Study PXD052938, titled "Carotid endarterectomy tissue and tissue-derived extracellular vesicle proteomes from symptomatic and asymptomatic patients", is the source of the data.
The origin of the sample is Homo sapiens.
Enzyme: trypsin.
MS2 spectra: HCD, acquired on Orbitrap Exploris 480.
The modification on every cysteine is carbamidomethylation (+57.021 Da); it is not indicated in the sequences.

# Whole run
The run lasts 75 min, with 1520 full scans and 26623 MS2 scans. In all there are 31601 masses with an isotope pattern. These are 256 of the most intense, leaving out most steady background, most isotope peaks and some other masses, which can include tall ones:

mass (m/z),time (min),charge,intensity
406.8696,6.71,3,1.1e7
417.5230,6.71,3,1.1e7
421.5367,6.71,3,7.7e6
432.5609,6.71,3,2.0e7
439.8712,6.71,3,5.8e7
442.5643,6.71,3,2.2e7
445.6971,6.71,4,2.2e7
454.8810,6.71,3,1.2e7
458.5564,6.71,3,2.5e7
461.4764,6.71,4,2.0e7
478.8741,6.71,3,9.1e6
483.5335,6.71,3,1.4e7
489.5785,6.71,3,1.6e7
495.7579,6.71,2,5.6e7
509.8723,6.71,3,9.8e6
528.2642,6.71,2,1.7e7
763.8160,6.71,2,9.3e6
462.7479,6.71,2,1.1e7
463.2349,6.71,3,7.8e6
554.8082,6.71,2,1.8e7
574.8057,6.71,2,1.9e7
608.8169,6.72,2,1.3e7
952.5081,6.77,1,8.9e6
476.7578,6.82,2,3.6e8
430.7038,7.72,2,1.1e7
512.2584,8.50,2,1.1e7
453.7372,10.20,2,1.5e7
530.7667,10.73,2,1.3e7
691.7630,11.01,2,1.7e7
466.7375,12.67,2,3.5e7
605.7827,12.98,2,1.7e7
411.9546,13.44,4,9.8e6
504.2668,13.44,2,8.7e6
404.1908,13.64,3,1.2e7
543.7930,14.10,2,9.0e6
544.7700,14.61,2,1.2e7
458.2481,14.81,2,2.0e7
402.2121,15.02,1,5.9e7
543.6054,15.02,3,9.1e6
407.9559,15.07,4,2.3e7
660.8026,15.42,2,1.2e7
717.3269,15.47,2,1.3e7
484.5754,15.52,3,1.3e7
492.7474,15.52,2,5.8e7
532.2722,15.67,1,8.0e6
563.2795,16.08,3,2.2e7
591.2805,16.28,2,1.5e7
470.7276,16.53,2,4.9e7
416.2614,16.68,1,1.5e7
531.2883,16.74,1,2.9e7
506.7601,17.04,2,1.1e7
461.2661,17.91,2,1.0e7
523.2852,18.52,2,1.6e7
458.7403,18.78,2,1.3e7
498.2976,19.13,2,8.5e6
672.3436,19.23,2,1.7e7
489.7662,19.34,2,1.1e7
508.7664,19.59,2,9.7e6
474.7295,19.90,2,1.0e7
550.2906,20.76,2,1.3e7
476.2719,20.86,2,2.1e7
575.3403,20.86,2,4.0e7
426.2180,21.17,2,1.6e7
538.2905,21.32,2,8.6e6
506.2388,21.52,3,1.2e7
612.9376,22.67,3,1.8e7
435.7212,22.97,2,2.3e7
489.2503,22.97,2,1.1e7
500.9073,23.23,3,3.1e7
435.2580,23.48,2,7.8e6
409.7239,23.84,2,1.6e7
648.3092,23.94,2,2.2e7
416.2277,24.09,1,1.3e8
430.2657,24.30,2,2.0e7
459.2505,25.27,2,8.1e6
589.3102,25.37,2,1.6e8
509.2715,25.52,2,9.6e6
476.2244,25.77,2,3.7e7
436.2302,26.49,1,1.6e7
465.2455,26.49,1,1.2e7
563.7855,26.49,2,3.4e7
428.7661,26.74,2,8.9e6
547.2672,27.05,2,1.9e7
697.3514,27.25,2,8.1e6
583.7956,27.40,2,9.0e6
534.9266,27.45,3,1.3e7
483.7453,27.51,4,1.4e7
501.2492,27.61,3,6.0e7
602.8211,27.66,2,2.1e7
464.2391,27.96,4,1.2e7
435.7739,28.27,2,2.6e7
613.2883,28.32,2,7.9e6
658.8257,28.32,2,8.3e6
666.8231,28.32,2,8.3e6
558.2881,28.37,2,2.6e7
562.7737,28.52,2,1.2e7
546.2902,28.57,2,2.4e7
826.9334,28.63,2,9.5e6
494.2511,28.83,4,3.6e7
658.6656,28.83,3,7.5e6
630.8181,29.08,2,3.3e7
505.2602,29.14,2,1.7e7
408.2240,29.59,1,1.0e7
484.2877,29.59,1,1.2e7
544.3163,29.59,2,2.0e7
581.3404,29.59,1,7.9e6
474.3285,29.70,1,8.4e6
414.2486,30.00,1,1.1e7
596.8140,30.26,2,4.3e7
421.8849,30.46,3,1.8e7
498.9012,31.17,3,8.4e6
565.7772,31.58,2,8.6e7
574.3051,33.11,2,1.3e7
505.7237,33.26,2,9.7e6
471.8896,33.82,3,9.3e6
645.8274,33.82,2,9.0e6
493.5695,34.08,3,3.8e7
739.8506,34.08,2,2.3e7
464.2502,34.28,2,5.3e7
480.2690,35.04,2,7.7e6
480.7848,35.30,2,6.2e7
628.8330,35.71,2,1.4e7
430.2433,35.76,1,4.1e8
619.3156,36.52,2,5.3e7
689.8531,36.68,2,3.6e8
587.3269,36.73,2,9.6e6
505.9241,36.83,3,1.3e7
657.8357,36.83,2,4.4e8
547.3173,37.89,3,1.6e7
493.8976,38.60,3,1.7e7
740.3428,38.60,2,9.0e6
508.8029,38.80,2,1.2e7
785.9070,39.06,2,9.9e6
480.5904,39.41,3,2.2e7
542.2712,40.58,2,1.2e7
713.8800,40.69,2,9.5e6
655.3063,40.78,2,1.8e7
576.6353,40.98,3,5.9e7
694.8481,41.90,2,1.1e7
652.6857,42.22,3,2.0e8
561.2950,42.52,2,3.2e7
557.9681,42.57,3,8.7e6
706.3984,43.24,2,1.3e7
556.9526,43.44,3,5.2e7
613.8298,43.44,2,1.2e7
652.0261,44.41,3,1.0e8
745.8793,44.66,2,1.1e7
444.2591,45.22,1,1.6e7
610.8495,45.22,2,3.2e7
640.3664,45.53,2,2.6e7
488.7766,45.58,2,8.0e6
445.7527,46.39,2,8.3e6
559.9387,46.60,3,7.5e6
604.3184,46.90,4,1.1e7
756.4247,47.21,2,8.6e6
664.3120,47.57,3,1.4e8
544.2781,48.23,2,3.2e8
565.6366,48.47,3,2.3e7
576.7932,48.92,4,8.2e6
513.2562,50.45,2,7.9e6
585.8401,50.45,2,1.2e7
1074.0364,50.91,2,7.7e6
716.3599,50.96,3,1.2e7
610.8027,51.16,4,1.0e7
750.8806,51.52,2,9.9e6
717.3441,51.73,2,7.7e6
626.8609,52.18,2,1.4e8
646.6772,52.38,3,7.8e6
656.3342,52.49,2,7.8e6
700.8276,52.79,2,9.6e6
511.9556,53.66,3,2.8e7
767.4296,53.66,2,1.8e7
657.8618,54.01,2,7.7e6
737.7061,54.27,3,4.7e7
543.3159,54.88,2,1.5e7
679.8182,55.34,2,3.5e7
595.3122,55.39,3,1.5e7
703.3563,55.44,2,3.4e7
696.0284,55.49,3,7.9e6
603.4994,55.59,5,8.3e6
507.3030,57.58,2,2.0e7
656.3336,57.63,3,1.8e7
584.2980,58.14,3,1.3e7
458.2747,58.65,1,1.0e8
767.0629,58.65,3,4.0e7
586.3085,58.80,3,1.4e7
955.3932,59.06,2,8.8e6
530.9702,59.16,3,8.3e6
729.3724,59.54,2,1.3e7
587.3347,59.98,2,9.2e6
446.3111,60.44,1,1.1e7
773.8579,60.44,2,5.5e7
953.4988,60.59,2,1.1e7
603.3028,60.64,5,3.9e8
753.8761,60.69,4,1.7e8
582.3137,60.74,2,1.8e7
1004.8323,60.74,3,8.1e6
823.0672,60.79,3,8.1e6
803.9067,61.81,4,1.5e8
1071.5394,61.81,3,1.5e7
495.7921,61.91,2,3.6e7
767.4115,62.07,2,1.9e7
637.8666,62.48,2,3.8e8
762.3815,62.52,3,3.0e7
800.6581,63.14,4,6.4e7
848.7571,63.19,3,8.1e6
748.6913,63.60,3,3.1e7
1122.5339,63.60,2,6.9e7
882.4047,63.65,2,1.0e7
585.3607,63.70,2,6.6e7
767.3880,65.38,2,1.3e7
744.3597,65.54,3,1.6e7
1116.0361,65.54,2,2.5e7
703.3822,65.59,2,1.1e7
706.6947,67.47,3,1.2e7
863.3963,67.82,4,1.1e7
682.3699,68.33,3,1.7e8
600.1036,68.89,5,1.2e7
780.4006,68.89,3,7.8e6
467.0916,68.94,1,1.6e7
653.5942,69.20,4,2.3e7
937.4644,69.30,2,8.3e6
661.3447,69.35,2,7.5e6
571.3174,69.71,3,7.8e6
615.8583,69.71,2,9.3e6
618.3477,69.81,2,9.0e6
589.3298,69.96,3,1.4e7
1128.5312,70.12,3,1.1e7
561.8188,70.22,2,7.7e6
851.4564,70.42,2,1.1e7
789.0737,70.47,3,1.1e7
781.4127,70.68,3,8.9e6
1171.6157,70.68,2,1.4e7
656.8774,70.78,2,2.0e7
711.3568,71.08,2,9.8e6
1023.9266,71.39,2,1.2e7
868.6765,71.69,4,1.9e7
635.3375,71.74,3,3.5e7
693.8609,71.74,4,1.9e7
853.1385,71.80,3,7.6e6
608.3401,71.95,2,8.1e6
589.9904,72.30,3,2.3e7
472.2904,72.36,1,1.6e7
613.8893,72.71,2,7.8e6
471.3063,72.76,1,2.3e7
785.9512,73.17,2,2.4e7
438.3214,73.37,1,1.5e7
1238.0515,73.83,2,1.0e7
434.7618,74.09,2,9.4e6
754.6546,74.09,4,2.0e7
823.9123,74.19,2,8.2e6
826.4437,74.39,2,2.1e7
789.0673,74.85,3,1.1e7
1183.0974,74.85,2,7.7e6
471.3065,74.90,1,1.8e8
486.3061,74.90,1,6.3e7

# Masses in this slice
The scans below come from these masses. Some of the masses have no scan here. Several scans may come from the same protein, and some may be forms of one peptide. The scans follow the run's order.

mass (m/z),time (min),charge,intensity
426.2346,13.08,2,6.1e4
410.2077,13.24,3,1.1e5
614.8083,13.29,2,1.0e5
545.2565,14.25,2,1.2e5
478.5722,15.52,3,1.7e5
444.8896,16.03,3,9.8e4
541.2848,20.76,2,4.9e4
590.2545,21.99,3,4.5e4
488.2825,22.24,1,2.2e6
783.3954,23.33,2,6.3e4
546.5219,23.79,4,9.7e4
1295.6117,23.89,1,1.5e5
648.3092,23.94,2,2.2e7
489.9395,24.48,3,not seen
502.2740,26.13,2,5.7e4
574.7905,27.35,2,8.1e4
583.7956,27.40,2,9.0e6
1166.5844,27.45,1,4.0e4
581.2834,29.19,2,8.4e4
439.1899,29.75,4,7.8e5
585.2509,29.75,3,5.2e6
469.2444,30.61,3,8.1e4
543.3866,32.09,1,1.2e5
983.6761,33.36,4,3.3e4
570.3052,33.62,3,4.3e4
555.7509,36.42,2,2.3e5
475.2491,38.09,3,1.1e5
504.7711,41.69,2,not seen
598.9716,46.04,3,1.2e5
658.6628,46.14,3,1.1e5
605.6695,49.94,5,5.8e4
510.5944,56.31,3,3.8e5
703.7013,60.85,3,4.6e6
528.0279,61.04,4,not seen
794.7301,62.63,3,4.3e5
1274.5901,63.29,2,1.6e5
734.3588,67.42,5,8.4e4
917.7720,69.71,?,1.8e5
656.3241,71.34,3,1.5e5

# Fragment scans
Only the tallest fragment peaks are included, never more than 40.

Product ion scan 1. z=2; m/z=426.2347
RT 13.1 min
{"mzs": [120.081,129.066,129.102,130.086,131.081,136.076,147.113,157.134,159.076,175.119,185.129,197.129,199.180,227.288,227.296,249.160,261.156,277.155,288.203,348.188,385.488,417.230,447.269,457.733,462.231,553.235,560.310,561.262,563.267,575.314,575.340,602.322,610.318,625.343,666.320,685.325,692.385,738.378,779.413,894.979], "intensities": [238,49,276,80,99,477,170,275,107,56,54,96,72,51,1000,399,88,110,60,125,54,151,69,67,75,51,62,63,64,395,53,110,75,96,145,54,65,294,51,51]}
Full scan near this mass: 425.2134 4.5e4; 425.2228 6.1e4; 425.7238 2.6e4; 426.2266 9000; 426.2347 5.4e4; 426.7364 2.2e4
Best hit: LYLNSNK (very strong)
Protein: Protein flightless-1 homolog (FLII, Q13045)
Ion assignments:
136.08	imm. Y
249.16	a2
575.31	y5
738.38	y6
129.10	y1-H2O
147.11	y1
417.23	prec-H2O++
348.19	y3
277.16	b2
261.16	y2
130.09	y1-NH3
462.23	y4

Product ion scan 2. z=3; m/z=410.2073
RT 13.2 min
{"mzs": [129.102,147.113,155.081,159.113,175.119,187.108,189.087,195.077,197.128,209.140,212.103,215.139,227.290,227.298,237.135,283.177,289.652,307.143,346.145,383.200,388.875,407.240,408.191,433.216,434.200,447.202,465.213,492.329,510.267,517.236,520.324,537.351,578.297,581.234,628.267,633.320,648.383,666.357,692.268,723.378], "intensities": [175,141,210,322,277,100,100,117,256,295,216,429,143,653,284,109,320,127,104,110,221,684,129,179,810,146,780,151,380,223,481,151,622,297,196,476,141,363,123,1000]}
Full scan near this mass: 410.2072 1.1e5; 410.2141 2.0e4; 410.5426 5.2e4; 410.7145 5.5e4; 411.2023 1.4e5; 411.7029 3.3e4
Best hit: HVIGLQM[Oxidation]GSN[Deamidated]R (strong)
Protein: Transgelin (TAGLN, Q01995)
Ion assignments:
434.20	y4
407.24	b4
520.32	b5
581.23	y5
209.14	a2
237.14	b2
175.12	y1
517.24	y5-CH4SO
388.88	prec-CH4SO+++
492.33	a5
648.38	b6
692.27	y6-NH3
346.15	y6-H2O++

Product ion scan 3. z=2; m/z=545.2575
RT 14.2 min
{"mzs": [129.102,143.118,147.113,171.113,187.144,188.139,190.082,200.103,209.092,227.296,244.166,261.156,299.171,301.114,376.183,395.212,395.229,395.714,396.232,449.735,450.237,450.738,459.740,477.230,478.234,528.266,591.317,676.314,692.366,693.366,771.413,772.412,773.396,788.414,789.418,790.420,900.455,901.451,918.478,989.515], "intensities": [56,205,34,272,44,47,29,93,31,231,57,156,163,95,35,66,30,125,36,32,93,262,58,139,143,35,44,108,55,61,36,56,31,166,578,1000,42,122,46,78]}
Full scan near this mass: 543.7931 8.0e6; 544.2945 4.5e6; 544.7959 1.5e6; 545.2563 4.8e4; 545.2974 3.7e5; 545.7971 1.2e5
Best hit: DGQERNWGK (weak); LTHMETDNK with an M+1 precursor (very weak)
More than one peptide fits the precursor and some of the fragments.
Protein: Isoform 3 of Peptidyl-prolyl cis-trans isomerase E (PPIE, Q9UNP9-3), if the peptide is right
Ion assignments (best match):
301.11	b3
129.10	y1-H2O
147.11	y1

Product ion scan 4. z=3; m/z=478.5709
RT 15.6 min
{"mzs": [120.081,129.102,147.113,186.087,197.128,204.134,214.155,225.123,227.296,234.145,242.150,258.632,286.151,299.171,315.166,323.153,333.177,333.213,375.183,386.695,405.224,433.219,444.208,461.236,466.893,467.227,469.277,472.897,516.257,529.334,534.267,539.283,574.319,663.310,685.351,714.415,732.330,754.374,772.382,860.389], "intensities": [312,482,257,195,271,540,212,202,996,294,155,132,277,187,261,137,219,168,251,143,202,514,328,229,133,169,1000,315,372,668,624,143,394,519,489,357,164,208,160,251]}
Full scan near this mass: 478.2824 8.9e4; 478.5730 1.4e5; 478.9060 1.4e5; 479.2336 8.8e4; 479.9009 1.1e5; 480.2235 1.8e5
Best hit: REFTES[Dehydrated]QLQEGK (strong)
Protein: Transgelin (TAGLN, Q01995)
Ion assignments:
534.27	b4
204.13	y2
663.31	b5
433.22	b3
685.35	y6-NH3
129.10	y1-H2O
574.32	y5
516.26	b4-H2O
444.21	y4-NH3
472.90	prec-NH3+++
120.08	imm. F
286.15	b2
315.17	y3-H2O
147.11	y1
860.39	b7
461.24	y4
333.18	y3
214.16	internal QL-CO
754.37	y7-NH3
405.22	a3
732.33	b6
242.15	internal QL
323.15	b5-H2O++
258.63	b4-H2O++

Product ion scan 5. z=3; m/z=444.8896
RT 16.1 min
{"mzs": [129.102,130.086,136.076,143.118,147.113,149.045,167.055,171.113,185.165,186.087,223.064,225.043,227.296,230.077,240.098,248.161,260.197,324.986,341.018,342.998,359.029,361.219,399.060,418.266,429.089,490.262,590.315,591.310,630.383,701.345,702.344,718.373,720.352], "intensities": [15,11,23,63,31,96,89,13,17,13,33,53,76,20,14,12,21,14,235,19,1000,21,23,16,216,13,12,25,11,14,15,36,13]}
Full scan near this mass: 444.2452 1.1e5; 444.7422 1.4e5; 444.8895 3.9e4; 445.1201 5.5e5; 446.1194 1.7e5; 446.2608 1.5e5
Best hit: QHTFVETESVR (strong)
Protein: Coatomer subunit delta (ARCN1, P48444)
Ion assignments:
591.31	y5
361.22	y3
702.34	y6-H2O
720.35	y6
490.26	y4

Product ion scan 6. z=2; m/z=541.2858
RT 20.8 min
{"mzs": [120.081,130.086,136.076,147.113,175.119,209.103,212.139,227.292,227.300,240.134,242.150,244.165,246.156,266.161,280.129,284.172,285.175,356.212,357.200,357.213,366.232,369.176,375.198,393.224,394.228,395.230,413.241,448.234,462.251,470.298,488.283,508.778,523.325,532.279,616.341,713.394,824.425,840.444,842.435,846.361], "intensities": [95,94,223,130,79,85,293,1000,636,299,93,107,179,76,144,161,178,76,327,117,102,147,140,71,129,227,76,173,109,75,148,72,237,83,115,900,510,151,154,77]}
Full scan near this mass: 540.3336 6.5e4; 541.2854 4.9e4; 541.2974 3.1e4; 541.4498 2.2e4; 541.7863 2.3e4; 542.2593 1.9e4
Best hit: [Gln->pyro-Glu]-QKEHKETAK (very strong)
Protein: Fasciculation and elongation protein zeta-2 (FEZ2, Q9UHY8)
Ion assignments:
713.39	y6
824.43	y7-H2O
357.20	y6++
240.13	b2
212.14	a2
842.44	y7
369.18	b3
147.11	y1
130.09	y1-NH3
532.28	prec-H2O++

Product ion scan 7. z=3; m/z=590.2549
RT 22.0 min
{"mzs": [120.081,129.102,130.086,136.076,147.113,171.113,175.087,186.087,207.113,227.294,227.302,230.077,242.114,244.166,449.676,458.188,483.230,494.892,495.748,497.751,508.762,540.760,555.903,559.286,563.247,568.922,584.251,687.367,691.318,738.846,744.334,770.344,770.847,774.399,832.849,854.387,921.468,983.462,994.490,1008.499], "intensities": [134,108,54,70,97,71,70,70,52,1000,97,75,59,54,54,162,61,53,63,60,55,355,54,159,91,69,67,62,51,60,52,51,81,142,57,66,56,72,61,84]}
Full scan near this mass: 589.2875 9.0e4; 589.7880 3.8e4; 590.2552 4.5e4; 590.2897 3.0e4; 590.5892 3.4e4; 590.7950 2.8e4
Best hit: NDGHYRGDP[Oxidation]NWFM[Oxidation]K (very weak); NDGHYRGDPNW[Oxidation]FM[Oxidation]K (very weak)
The fragments leave the site open.
Protein: Transgelin (TAGLN, Q01995), if the peptide is right
Ion assignments (best match):
458.19	b8++
120.08	imm. F
129.10	y1-H2O
147.11	y1
770.85	y12++ iso1
230.08	b2
136.08	imm. Y
568.92	prec-CH4SO+++
584.25	prec-H2O+++
854.39	y6
449.68	b8-NH3++
130.09	y1-NH3
494.89	y11+++
770.34	y12++

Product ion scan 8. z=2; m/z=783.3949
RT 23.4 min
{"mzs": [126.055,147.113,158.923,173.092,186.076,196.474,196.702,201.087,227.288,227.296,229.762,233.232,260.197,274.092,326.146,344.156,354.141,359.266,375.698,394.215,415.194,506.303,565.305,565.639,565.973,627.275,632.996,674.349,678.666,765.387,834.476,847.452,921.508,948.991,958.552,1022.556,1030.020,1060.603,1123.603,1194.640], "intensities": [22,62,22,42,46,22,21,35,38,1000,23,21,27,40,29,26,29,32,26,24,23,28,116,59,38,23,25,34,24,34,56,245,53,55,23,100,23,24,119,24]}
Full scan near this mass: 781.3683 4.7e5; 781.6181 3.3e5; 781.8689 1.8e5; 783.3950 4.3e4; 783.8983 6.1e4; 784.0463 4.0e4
Best hit: AEGGGATTSTQVM[Oxidation]VIK (very strong)
Protein: Methyl-CpG-binding protein 2 (MECP2, P51608)
Ion assignments:
1123.60	y10
1022.56	y9
147.11	y1
834.48	y7
921.51	y8
173.09	a2
201.09	b2
674.35	y14-H2O++
359.27	y3
354.14	b5-H2O
506.30	y4
260.20	y2
1194.64	y11
627.28	b8-H2O
958.55	y9-CH4SO

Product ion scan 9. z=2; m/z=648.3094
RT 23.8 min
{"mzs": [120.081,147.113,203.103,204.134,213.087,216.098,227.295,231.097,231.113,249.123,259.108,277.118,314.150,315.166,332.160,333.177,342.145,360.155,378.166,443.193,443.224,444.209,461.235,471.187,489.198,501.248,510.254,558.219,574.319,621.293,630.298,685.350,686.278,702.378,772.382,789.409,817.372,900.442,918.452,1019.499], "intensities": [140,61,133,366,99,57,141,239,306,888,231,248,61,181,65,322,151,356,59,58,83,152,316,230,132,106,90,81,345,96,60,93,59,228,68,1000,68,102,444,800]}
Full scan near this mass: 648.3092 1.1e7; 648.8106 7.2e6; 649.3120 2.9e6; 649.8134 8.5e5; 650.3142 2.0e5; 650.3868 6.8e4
Relative to scan 4, this peptide measures about 138.09 Da lighter. Shared peaks include scan 4's y1, y2, y3, y4 and y5.
Best hit: EFTESQLQEGK (very strong)
Protein: Transgelin (TAGLN, Q01995)
Ion assignments:
789.41	y7
249.12	a2
1019.50	y9
918.45	y8
204.13	y2
360.16	b3-H2O
574.32	y5
333.18	y3
461.24	y4
277.12	b2
231.10	internal TE
259.11	b2-H2O
702.38	y6
315.17	y3-H2O
444.21	y4-NH3
120.08	imm. F
203.10	internal TE-CO
489.20	b4-H2O
501.25	y9-H2O++
900.44	y8-H2O
213.09	internal TE-H2O
685.35	y6-NH3
510.25	y9++
443.22	y4-H2O
817.37	b7-H2O
772.38	y7-NH3
147.11	y1
378.17	b3
216.10	internal SQ

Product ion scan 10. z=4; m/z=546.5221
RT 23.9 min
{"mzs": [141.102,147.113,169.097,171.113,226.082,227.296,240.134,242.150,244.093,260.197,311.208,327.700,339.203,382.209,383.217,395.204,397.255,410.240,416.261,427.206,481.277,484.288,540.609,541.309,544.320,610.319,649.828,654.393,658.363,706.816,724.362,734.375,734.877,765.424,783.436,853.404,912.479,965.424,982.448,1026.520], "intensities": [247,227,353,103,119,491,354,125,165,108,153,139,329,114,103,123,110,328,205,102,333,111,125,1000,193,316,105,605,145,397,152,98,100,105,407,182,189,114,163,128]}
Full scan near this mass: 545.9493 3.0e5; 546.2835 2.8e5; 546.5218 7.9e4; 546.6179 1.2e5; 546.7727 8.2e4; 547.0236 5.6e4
Best hit: VYIHHM[Oxidation]SPTGGTDINGALQR (weak)
Protein: Inter-alpha-trypsin inhibitor heavy chain H5 (ITIH5, Q86UX2), if the peptide is right
Ion assignments:
706.82	b13++
416.26	y3
544.32	y5
658.36	y6
1026.52	y10-H2O

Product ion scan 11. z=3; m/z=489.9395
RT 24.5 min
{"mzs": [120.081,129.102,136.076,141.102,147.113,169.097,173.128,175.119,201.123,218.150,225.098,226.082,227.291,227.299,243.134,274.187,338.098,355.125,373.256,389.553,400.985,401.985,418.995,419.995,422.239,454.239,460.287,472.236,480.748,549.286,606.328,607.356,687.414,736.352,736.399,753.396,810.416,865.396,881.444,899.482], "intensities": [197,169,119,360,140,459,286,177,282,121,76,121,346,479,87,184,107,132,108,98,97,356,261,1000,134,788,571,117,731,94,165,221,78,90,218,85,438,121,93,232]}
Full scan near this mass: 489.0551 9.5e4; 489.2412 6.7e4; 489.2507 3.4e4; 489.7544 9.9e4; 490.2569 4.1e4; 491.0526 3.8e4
Best hit: SLTPAVPVESKPDK (weak)
Protein: Calpastatin (CAST, P20810), if the peptide is right
Ion assignments:
173.13	a2
201.12	b2
899.48	y8
129.10	y1-H2O
147.11	y1
389.55	y11+++

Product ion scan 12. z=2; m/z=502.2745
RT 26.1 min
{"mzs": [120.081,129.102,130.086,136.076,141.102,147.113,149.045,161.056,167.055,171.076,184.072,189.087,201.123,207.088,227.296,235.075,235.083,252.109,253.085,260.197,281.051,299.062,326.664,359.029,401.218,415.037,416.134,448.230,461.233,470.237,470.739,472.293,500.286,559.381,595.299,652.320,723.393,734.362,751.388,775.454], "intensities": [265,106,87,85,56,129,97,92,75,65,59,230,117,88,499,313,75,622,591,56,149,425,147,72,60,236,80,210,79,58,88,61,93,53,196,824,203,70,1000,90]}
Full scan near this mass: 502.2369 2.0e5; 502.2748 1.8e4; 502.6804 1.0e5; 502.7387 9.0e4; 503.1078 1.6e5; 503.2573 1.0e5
Best hit: NNSELSVLK (strong)
Protein: Epidermal growth factor receptor kinase substrate 8 (EPS8, Q12929)
Ion assignments:
147.11	y1
129.10	y1-H2O
775.45	y7
130.09	y1-NH3
260.20	y2
559.38	y5
Probable co-eluting peptide: HNPVFGVM[Oxidation]S/2 at m/z 502.24, with b2 252.11, y2 253.09, b4 448.23, b5 595.30, b6 652.32, b7 751.39

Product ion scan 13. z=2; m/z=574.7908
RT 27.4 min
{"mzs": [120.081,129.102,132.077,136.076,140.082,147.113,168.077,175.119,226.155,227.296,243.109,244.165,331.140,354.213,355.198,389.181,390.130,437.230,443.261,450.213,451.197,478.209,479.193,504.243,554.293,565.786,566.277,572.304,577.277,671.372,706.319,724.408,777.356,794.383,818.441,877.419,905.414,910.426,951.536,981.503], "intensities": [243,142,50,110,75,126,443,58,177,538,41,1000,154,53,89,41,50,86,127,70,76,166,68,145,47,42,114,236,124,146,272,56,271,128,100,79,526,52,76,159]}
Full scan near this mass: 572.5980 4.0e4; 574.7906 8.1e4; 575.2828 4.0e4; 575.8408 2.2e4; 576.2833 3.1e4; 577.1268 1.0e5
Best hit: unknown

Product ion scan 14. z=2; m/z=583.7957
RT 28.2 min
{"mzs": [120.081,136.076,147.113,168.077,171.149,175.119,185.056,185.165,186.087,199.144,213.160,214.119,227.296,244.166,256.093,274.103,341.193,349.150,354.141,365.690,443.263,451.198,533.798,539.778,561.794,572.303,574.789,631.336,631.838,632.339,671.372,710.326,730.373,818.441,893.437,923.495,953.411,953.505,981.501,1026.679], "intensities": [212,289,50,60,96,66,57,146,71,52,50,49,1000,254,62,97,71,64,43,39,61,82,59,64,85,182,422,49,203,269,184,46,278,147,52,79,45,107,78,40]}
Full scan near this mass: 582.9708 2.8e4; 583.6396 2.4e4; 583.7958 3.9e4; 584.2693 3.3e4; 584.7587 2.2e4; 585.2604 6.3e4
Best hit: QGYFVEAQPK (very strong)
Protein: Serum amyloid P-component (APCS, P02743)
Ion assignments:
574.79	prec-H2O++
136.08	imm. Y
244.17	y2
120.08	imm. F
671.37	y6
572.30	y5
818.44	y7
981.50	y8
186.09	b2
349.15	b3
443.26	y4
168.08	b2-H2O
147.11	y1

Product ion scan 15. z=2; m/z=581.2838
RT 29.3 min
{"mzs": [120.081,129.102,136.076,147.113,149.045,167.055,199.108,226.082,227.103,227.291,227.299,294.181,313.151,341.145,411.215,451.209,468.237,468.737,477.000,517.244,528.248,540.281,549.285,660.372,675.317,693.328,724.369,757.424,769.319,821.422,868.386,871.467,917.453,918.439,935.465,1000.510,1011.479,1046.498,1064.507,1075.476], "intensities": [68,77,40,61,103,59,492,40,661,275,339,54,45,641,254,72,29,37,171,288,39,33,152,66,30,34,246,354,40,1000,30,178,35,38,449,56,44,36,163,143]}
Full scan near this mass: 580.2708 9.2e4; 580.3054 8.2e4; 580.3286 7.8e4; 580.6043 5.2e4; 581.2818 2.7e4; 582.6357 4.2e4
Best hit: PENPPSM[Oxidation]VFK (strong)
Protein: Transgelin (TAGLN, Q01995)
Ion assignments:
821.42	y7
227.10	b2
341.15	b3
199.11	a2
935.47	y8
757.42	y7-CH4SO
517.24	b5-H2O
411.22	y7++
724.37	y6
871.47	y8-CH4SO
1064.51	y9
549.29	prec-CH4SO++
129.10	y1-H2O
120.08	imm. F
660.37	y6-CH4SO
147.11	y1
1000.51	y9-CH4SO
294.18	y2
313.15	a3
769.32	b7
528.25	internal PPSM[Oxidation]V
918.44	y8-NH3
1046.50	y9-H2O
917.45	y8-H2O
540.28	y4
868.39	b8
675.32	internal PPSM[Oxidation]VF
468.24	y8++

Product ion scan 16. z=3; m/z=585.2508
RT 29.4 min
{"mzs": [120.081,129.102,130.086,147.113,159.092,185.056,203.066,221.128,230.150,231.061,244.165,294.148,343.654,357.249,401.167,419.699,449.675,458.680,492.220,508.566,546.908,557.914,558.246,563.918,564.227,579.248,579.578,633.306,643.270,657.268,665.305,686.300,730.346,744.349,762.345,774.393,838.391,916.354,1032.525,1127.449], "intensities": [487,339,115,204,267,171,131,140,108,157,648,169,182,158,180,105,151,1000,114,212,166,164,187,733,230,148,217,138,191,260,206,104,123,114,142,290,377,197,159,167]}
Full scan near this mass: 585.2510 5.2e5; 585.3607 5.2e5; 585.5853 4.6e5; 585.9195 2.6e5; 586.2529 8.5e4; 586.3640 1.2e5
Best hit: N[Deamidated]DGHYRGDPNWFM[Oxidation]K (strong)
Protein: Transgelin (TAGLN, Q01995)
Ion assignments:
458.68	b8++
563.92	prec-CH4SO+++
120.08	imm. F
838.39	y6
129.10	y1-H2O
774.39	y6-CH4SO
159.09	imm. W
657.27	b11++
564.23	b10++
579.58	prec-NH3+++
508.57	y12+++
665.31	y10++
147.11	y1
916.35	b8
401.17	b7++
294.15	y2
1127.45	b10
546.91	y13+++
231.06	b2
449.68	b8-H2O++
579.25	prec-H2O+++
762.35	y12++
633.31	y10-CH4SO++
203.07	a2
730.35	y12-CH4SO++
130.09	y1-NH3
492.22	internal YRGD
230.15	y2-CH4SO
419.70	y6++

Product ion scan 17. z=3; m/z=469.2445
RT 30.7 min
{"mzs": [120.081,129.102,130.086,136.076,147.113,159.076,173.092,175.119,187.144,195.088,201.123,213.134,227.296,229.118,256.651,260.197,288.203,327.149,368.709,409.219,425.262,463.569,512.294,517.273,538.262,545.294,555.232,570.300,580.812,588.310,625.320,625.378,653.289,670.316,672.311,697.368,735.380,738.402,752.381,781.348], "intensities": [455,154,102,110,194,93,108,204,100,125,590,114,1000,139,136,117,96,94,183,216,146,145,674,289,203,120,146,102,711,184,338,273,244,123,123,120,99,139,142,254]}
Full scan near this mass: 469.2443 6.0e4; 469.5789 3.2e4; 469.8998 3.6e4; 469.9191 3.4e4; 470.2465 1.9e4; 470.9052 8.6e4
Best hit: HGTLEDQLSHLR (very strong)
Protein: Alpha-actinin-1 (ACTN1, P12814)
Ion assignments:
512.29	y4
625.38	y5
781.35	b7
653.29	b6
409.22	b4
175.12	y1
538.26	b5
368.71	y6-NH3++
425.26	y3
463.57	prec-NH3+++
256.65	y4++
195.09	b2
213.13	y3++
288.20	y2
327.15	b6++

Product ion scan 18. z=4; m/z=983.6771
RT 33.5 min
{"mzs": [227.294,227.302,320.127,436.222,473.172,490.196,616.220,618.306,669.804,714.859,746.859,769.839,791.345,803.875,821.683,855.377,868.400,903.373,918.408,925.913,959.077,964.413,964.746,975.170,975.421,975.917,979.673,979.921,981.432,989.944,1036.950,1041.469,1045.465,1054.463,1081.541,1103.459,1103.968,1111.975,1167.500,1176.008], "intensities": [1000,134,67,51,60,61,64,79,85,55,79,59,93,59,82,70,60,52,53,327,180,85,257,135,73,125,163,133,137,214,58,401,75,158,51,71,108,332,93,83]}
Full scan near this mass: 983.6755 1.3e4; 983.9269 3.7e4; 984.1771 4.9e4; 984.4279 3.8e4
Best hit: TAM[Oxidation]STPHVAEPAENEQDEQDENGAEASADLRADAM[Oxidation]AK (strong)
Protein: Moesin (MSN, P26038)
Ion assignments:
1041.47	b10
1111.98	y21++
925.91	y18++
964.75	y27+++ iso1
989.94	y19++
1054.46	y20++
981.43	y19-NH3++
1103.97	y21-NH3++ iso1
791.35	b15++
1167.50	y22-NH3++
669.80	b13++
964.41	y27+++
1176.01	y22++
746.86	y15++
618.31	y12++
1045.47	y20-H2O++
1103.46	y21-NH3++
855.38	b16++
320.13	b3
490.20	b5-H2O
868.40	y17++
803.88	y16++
714.86	y15-CH4SO++
436.22	y4

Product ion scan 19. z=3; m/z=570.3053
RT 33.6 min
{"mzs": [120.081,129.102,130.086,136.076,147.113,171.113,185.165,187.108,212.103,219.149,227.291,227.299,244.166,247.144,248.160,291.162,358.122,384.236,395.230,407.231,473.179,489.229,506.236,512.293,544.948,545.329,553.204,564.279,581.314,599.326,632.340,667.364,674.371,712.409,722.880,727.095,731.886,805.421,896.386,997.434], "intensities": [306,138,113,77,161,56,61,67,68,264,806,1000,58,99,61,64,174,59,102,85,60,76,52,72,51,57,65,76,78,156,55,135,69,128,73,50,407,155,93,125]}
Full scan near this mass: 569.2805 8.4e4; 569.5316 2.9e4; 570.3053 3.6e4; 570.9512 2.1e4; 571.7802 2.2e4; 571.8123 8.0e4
Best hit: VFEGNRPTNSIVFTK (strong)
Protein: Glucose-6-phosphate isomerase (GPI, P06744)
Ion assignments:
731.89	y13++
120.08	imm. F
219.15	a2
147.11	y1
805.42	y14++
129.10	y1-H2O
667.36	y12++
130.09	y1-NH3
395.23	y3
247.14	b2
722.88	y13-H2O++
248.16	y2

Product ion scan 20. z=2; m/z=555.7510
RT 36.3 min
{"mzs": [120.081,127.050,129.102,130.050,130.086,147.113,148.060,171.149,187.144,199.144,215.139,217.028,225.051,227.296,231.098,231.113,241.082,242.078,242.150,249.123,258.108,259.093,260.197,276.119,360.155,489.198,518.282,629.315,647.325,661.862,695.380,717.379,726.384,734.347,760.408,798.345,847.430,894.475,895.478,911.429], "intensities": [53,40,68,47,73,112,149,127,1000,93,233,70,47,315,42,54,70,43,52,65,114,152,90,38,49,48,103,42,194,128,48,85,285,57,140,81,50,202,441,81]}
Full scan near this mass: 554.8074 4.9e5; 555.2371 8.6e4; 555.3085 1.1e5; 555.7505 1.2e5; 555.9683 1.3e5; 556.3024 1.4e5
Best hit: EFTESQLQE (moderate)
Protein: Transgelin (TAGLN, Q01995), if the peptide is right
Ion assignments:
259.09	y2-NH3
148.06	y1
258.11	y2-H2O
249.12	a2
120.08	imm. F
360.16	b3-H2O
489.20	b4-H2O
130.05	y1-H2O
276.12	y2

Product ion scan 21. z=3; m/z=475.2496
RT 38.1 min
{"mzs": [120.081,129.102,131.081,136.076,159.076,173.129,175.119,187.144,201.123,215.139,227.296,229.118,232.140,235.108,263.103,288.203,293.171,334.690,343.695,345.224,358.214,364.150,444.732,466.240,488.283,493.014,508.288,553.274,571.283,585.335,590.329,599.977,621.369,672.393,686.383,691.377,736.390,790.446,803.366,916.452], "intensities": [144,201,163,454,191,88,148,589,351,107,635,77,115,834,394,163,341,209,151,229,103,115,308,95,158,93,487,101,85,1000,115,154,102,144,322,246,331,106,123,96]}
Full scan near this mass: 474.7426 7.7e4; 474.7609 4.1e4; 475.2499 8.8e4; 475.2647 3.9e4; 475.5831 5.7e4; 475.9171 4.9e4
Best hit: ERVGEYS[Dehydrated]LYIGR (moderate); ERVGE[Dehydrated]YSLYIGR (very weak); E[Dehydrated]RVGEYSLYIGR (very weak)
The fragments leave the site open.
Protein: Serum amyloid P-component (APCS, P02743)
Ion assignments (best match):
508.29	y4
136.08	imm. Y
345.22	y3
175.12	y1
803.37	b7
232.14	y2
621.37	y5
553.27	b5-H2O
916.45	b8
571.28	b5

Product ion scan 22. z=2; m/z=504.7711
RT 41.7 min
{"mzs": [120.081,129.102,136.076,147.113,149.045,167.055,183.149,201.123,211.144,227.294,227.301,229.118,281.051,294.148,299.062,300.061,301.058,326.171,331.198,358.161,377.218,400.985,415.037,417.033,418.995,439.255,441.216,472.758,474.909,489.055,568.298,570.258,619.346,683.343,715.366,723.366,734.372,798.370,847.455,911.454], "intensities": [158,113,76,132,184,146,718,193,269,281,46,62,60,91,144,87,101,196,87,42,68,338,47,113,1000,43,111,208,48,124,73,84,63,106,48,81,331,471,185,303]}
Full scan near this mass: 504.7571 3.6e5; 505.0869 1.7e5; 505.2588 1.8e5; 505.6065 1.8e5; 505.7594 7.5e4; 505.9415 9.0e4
Best hit: TAITTP[Oxidation]NFK (very weak)
Protein: Nucleolar and spindle-associated protein 1 (NUSAP1, Q9BXS6), if the peptide is right
Ion assignments:
120.08	imm. F
147.11	y1
129.10	y1-H2O
723.37	y6
715.37	b7

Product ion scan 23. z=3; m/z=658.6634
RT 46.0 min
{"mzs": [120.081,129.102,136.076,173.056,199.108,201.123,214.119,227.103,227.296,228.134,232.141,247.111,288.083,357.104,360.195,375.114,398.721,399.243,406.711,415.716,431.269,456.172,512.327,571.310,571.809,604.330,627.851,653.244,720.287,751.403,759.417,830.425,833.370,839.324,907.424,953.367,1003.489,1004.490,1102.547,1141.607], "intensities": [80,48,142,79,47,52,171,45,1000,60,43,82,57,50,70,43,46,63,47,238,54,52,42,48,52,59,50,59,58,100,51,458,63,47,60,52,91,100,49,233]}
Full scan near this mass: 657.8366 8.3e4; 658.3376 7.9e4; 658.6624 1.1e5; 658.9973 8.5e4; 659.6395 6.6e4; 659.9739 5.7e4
Best hit: DGDSVM[Oxidation]VLPTIPEEEAKK (strong)
Protein: Peroxiredoxin-6 (PRDX6, P30041)
Ion assignments:
830.43	y7
415.72	y7++
1141.61	y10
173.06	b2
360.20	internal M[Oxidation]VL
833.37	b8
604.33	y5
720.29	b7
288.08	b3
456.17	b5-H2O
571.81	y10++ iso1
627.85	y11++
357.10	b4-H2O
571.31	y10++
129.10	y1-H2O
406.71	y7-H2O++
375.11	b4

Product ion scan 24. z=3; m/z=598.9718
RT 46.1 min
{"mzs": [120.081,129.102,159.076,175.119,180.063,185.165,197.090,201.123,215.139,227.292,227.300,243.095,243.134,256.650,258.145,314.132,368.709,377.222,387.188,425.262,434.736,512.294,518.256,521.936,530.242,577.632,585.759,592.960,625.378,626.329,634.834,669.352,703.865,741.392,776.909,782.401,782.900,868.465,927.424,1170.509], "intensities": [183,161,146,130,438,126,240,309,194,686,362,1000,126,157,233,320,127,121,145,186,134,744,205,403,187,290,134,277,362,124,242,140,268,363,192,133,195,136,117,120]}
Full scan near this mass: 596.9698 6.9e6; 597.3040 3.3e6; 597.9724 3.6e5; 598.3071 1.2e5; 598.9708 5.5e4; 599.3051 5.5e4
Compared with scan 17, this peptide measures about 389.18 Da heavier. The peaks in common include scan 17's y1, y3, y4, y4++ and y5. Moved by the same mass: that scan's b5 to 927.42 (b8 here), b7 to 1170.51 (b10 here).
Best hit: IEM[Oxidation]HGTLEDQLSHLR (strong)
Protein: Alpha-actinin-1 (ACTN1, P12814)
Ion assignments:
512.29	y4
625.38	y5
577.63	prec-CH4SO+++
592.96	prec-H2O+++
634.83	y11++
518.26	y13+++
215.14	a2
425.26	y3
256.65	y4++
868.47	y7
434.74	y7++
585.76	b10++
175.12	y1
368.71	y6-NH3++
243.13	b2
377.22	y6++
1170.51	b10
927.42	b8

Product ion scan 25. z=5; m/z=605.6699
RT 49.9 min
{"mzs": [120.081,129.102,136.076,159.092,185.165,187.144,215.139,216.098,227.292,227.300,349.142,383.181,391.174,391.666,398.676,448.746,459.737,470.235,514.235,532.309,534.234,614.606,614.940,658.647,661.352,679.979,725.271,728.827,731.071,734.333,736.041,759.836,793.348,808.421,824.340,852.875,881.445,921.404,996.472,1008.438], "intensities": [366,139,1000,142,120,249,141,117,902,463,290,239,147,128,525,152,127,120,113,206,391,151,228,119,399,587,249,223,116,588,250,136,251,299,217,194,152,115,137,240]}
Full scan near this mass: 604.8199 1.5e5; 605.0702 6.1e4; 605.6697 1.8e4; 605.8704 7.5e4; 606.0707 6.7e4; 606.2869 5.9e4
Best hit: NYHM[Oxidation]YVYPVHWQFSELDQHPM[Oxidation]DR (strong)
Protein: SPARC-like protein 1 (SPARCL1, Q14515)
Ion assignments:
136.08	imm. Y
734.33	y17+++
679.98	y16+++
534.23	y4
120.08	imm. F
725.27	b5
614.94	y14+++ iso1
824.34	b6
852.88	y13++
614.61	y14+++
391.17	y6-H2O++
159.09	imm. W
759.84	y12++
391.67	y6-NH3++
470.24	y4-CH4SO
921.40	y14++
514.24	y8++
Probable co-eluting peptide: DSGRDYVSQFEGSALGK/3 at m/z 605.96, with y6 532.31, y7 661.35, b7 793.35, y8 808.42, b9 1008.44

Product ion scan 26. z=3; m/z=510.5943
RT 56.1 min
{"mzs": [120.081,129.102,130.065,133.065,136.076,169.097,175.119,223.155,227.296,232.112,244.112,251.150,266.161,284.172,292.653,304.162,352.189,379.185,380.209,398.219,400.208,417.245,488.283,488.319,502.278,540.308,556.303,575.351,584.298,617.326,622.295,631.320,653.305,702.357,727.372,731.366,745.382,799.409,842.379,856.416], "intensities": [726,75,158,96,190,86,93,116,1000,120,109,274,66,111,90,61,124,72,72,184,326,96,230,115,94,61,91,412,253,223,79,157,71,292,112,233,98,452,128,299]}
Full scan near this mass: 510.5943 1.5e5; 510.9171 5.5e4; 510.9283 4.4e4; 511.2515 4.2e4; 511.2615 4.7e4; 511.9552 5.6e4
Best hit: HLFWFPAEAFHK (very strong)
Protein: Sushi domain-containing protein 5 (SUSD5, O60279)
Ion assignments:
120.08	imm. F
799.41	y7
400.21	y7++
702.36	y6
251.15	b2
584.30	b4
731.37	b5
398.22	b3
631.32	y5
223.16	a2
284.17	y2
502.28	y4
556.30	a4
292.65	b4++
169.10	internal PA
129.10	y1-H2O
380.21	b3-H2O
653.31	internal PAEAFH
266.16	y2-H2O

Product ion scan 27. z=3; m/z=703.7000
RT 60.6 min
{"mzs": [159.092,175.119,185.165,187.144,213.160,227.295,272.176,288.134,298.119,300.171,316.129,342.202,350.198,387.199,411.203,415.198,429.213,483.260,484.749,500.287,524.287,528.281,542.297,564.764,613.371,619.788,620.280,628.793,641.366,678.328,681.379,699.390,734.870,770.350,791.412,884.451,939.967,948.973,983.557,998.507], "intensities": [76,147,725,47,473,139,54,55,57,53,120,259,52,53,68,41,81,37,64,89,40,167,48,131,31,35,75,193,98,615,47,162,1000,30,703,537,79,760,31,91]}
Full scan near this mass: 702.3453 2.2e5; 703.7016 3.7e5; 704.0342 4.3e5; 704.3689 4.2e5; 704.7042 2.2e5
Best hit: LVEWIIVQCGPDVGRPDR (very strong)
Protein: Transgelin (TAGLN, Q01995)
Ion assignments:
734.87	y13++
948.97	y16++
185.17	a2
791.41	y14++
678.33	y12++
884.45	y15++
213.16	b2
342.20	b3
628.79	y11++
528.28	b4
699.39	y6
175.12	y1
564.76	y10++
316.13	internal EW
641.37	b5
998.51	y17++
500.29	a4
429.21	internal EWI
939.97	y16-H2O++
159.09	imm. W
620.28	y11-NH3++
411.20	internal EWI-H2O
484.75	y9++
298.12	internal EW-H2O
288.13	internal EW-CO
272.18	internal WI-CO
300.17	internal WI
387.20	y3
350.20	y6++
542.30	internal EWII
681.38	y6-H2O
415.20	internal VEW
619.79	y11-H2O++
613.37	a5

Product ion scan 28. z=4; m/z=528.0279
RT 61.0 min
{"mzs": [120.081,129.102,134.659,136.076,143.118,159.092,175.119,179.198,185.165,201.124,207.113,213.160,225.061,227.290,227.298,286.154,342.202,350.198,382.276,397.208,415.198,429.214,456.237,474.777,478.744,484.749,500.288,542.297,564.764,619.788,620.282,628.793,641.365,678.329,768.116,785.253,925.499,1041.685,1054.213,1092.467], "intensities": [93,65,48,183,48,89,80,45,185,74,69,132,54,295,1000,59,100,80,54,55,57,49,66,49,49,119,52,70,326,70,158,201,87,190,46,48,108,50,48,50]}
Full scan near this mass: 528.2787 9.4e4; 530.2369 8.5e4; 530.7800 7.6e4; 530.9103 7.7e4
The same neutral mass as scan 27, at another charge and at about the same time. Shared peaks include that scan's b3, b5, y1, y6++, y9++, y10++, y11++ and y12++.
Best hit: LVEWIIVQCGPDVGRPDR (very strong)
Protein: Transgelin (TAGLN, Q01995)
Ion assignments:
564.76	y10++
628.79	y11++
678.33	y12++
185.17	a2
620.28	y11-NH3++
213.16	b2
484.75	y9++
342.20	b3
159.09	imm. W
641.37	b5
175.12	y1
350.20	y6++
619.79	y11-H2O++
542.30	internal EWII
456.24	y8++
415.20	internal VEW
429.21	internal EWI

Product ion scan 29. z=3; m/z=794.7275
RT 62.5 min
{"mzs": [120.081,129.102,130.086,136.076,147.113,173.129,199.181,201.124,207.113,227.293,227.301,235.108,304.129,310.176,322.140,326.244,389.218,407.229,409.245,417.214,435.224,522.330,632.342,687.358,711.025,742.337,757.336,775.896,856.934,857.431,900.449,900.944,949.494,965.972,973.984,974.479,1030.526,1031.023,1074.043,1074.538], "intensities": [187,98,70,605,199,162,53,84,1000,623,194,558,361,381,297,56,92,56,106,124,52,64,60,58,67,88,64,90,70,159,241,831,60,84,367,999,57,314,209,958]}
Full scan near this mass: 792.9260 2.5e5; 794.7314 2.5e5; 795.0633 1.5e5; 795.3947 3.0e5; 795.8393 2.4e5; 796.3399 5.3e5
Best hit: AYSLFSYN[Deamidated]TQGRDNELLVYK (weak); AYSLFSYNTQGRDN[Deamidated]ELLVYK (weak); AYSLFSYNTQ[Deamidated]GRDNELLVYK (very weak)
The fragments leave the site open.
Protein: Serum amyloid P-component (APCS, P02743)
Ion assignments (best match):
207.11	a2
974.48	y16++
1074.54	y18++
900.94	y15++
136.08	imm. Y
235.11	b2
310.18	y2
304.13	b3-H2O
1031.02	y17++
322.14	b3
147.11	y1
120.08	imm. F
173.13	internal SL-CO
857.43	y14++
417.21	b4-H2O
409.25	y3
129.10	y1-H2O
775.90	y13++
965.97	y16-NH3++
201.12	internal SL
130.09	y1-NH3
522.33	y4
326.24	internal LLV
407.23	a4
435.22	b4

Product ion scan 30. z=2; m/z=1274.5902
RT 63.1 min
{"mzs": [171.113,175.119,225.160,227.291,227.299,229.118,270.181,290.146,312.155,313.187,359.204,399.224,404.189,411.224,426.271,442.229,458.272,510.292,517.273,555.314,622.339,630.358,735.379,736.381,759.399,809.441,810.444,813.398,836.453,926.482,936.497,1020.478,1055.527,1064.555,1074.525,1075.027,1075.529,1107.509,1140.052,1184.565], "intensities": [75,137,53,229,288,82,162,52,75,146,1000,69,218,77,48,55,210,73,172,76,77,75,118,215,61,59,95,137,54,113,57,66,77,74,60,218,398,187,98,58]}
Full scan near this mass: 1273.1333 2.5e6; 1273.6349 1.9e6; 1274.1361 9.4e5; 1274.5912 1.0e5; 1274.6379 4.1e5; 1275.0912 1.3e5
Best hit: IAQLEEELEEEQSNM[Oxidation]ELLNDR (very strong)
Protein: Myosin-10 (MYH10, P35580)
Ion assignments:
404.19	y3
1107.51	y9
517.27	y4
313.19	b3
813.40	b7
175.12	y1
926.48	b8
1055.53	b9
555.31	b5
630.36	y5
1020.48	y8
759.40	y6
1184.57	b10
442.23	internal AQLE
290.15	y2
426.27	b4

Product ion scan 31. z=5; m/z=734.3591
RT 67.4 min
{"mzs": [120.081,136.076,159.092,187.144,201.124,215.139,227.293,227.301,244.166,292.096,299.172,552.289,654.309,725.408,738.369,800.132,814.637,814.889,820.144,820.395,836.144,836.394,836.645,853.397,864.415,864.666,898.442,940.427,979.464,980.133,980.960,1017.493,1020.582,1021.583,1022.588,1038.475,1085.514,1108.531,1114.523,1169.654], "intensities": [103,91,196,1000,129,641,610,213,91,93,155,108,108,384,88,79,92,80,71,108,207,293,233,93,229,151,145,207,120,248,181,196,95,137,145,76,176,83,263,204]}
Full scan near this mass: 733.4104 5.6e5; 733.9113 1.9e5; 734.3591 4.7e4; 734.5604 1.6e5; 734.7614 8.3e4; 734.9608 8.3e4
Best hit: TLISGM[Oxidation]IDEPHAIVVDPLRGTM[Oxidation]YWSDWGNHPK (strong)
Protein: Prolow-density lipoprotein receptor-related protein 1 (LRP1, Q07954)
Ion assignments:
187.14	a2
215.14	b2
940.43	y8
159.09	imm. W
980.96	y16++
979.46	y25+++
552.29	y5
654.31	y16+++
853.40	y7
292.10	internal SGM[Oxidation]
136.08	imm. Y
244.17	y2
738.37	y6
1038.48	y17++

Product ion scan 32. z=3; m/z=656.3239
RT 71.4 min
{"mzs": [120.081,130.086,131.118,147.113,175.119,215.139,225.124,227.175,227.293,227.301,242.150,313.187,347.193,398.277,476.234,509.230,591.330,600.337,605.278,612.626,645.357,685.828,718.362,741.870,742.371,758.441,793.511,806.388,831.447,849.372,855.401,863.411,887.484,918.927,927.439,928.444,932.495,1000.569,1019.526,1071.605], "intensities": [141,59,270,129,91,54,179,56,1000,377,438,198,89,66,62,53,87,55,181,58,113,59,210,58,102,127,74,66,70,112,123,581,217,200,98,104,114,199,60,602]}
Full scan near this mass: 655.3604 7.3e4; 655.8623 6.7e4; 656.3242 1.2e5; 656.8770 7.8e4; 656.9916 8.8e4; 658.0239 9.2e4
Best hit: LQNELDNVSTLLEEAEK with a sodium ion in place of a proton (+21.982 Da) (unlocalised) (strong)
Protein: Myosin-10 (MYH10, P35580)
Ion assignments:
863.41	y15++
242.15	b2
718.36	y6
918.93	y16-NH3++
605.28	y5
225.12	b2-NH3
147.11	y1
932.50	y8
849.37	b7
742.37	y13++ iso1
927.44	y16++
347.19	y3
831.45	y7
806.39	y14++
476.23	y4
1019.53	y9
130.09	y1-NH3
741.87	y13++

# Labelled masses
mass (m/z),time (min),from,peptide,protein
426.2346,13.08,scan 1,LYLNSNK,FLII
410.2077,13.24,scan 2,HVIGLQM[Oxidation]GSN[Deamidated]R,TAGLN
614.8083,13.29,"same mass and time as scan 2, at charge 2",HVIGLQM[Oxidation]GSN[Deamidated]R,TAGLN
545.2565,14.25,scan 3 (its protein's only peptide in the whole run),DGQERNWGK (uncertain),"PPIE, if the peptide is right (rests on one peptide)"
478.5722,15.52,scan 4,REFTES[Dehydrated]QLQEGK,TAGLN
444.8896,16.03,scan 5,QHTFVETESVR,ARCN1
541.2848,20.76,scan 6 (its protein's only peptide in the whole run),[Gln->pyro-Glu]-QKEHKETAK,FEZ2 (rests on one peptide)
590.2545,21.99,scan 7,NDGHYRGDP[Oxidation]NWFM[Oxidation]K (only a guess),"TAGLN, if the peptide is right"
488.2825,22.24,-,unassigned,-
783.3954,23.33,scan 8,AEGGGATTSTQVM[Oxidation]VIK,MECP2
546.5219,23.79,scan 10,VYIHHM[Oxidation]SPTGGTDINGALQR (uncertain),"ITIH5, if the peptide is right"
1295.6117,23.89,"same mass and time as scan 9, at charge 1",EFTESQLQEGK,TAGLN
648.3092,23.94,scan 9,EFTESQLQEGK,TAGLN
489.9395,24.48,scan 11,SLTPAVPVESKPDK (only a guess),"CAST, if the peptide is right"
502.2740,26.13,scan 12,NNSELSVLK,EPS8
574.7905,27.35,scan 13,unassigned,-
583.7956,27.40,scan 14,QGYFVEAQPK,APCS
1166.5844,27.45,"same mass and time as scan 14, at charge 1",QGYFVEAQPK,APCS
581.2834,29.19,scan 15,PENPPSM[Oxidation]VFK,TAGLN
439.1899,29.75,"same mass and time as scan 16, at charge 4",N[Deamidated]DGHYRGDPNWFM[Oxidation]K,TAGLN
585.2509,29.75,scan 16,N[Deamidated]DGHYRGDPNWFM[Oxidation]K,TAGLN
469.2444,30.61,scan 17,HGTLEDQLSHLR,ACTN1
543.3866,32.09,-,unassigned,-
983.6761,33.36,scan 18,TAM[Oxidation]STPHVAEPAENEQDEQDENGAEASADLRADAM[Oxidation]AK,MSN
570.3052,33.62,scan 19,VFEGNRPTNSIVFTK,GPI
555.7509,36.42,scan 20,EFTESQLQE (uncertain),"TAGLN, if the peptide is right"
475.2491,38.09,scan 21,ERVGEYS[Dehydrated]LYIGR (site uncertain),APCS
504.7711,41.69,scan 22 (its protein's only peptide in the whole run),TAITTP[Oxidation]NFK (only a guess),"NUSAP1, if the peptide is right (rests on one peptide)"
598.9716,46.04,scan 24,IEM[Oxidation]HGTLEDQLSHLR,ACTN1
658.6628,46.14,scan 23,DGDSVM[Oxidation]VLPTIPEEEAKK,PRDX6
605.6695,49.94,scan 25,NYHM[Oxidation]YVYPVHWQFSELDQHPM[Oxidation]DR,SPARCL1
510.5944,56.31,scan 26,HLFWFPAEAFHK,SUSD5
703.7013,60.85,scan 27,LVEWIIVQCGPDVGRPDR,TAGLN
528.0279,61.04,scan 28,LVEWIIVQCGPDVGRPDR,TAGLN
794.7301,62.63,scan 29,AYSLFSYN[Deamidated]TQGRDNELLVYK (site uncertain),APCS
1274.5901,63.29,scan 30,IAQLEEELEEEQSNM[Oxidation]ELLNDR,MYH10
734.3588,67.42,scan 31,TLISGM[Oxidation]IDEPHAIVVDPLRGTM[Oxidation]YWSDWGNHPK,LRP1
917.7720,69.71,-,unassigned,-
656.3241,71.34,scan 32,"LQNELDNVSTLLEEAEK and a sodium ion in place of a proton (+21.982 Da), position not fixed by the fragments",MYH10

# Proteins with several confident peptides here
- Scans 2, 4, 9, 15, 16, 27 and 28: 6 peptides of Transgelin (TAGLN, Q01995). These scans cover residues 30-47, 80-89, 141-154 and 161-183 of its 201 residues. Scans 7 and 20 may belong here too.
- Scans 14, 21 and 29: 3 peptides of Serum amyloid P-component (APCS, P02743). These scans cover residues 65-96 and 140-149 of its 223 residues.
- Scans 17 and 24: 2 peptides of Alpha-actinin-1 (ACTN1, P12814). These scans cover residues 658-672 of its 892 residues.
- Scans 30 and 32: 2 peptides of Myosin-10 (MYH10, P35580). These scans cover residues 1285-1301 and 1738-1758 of its 1976 residues.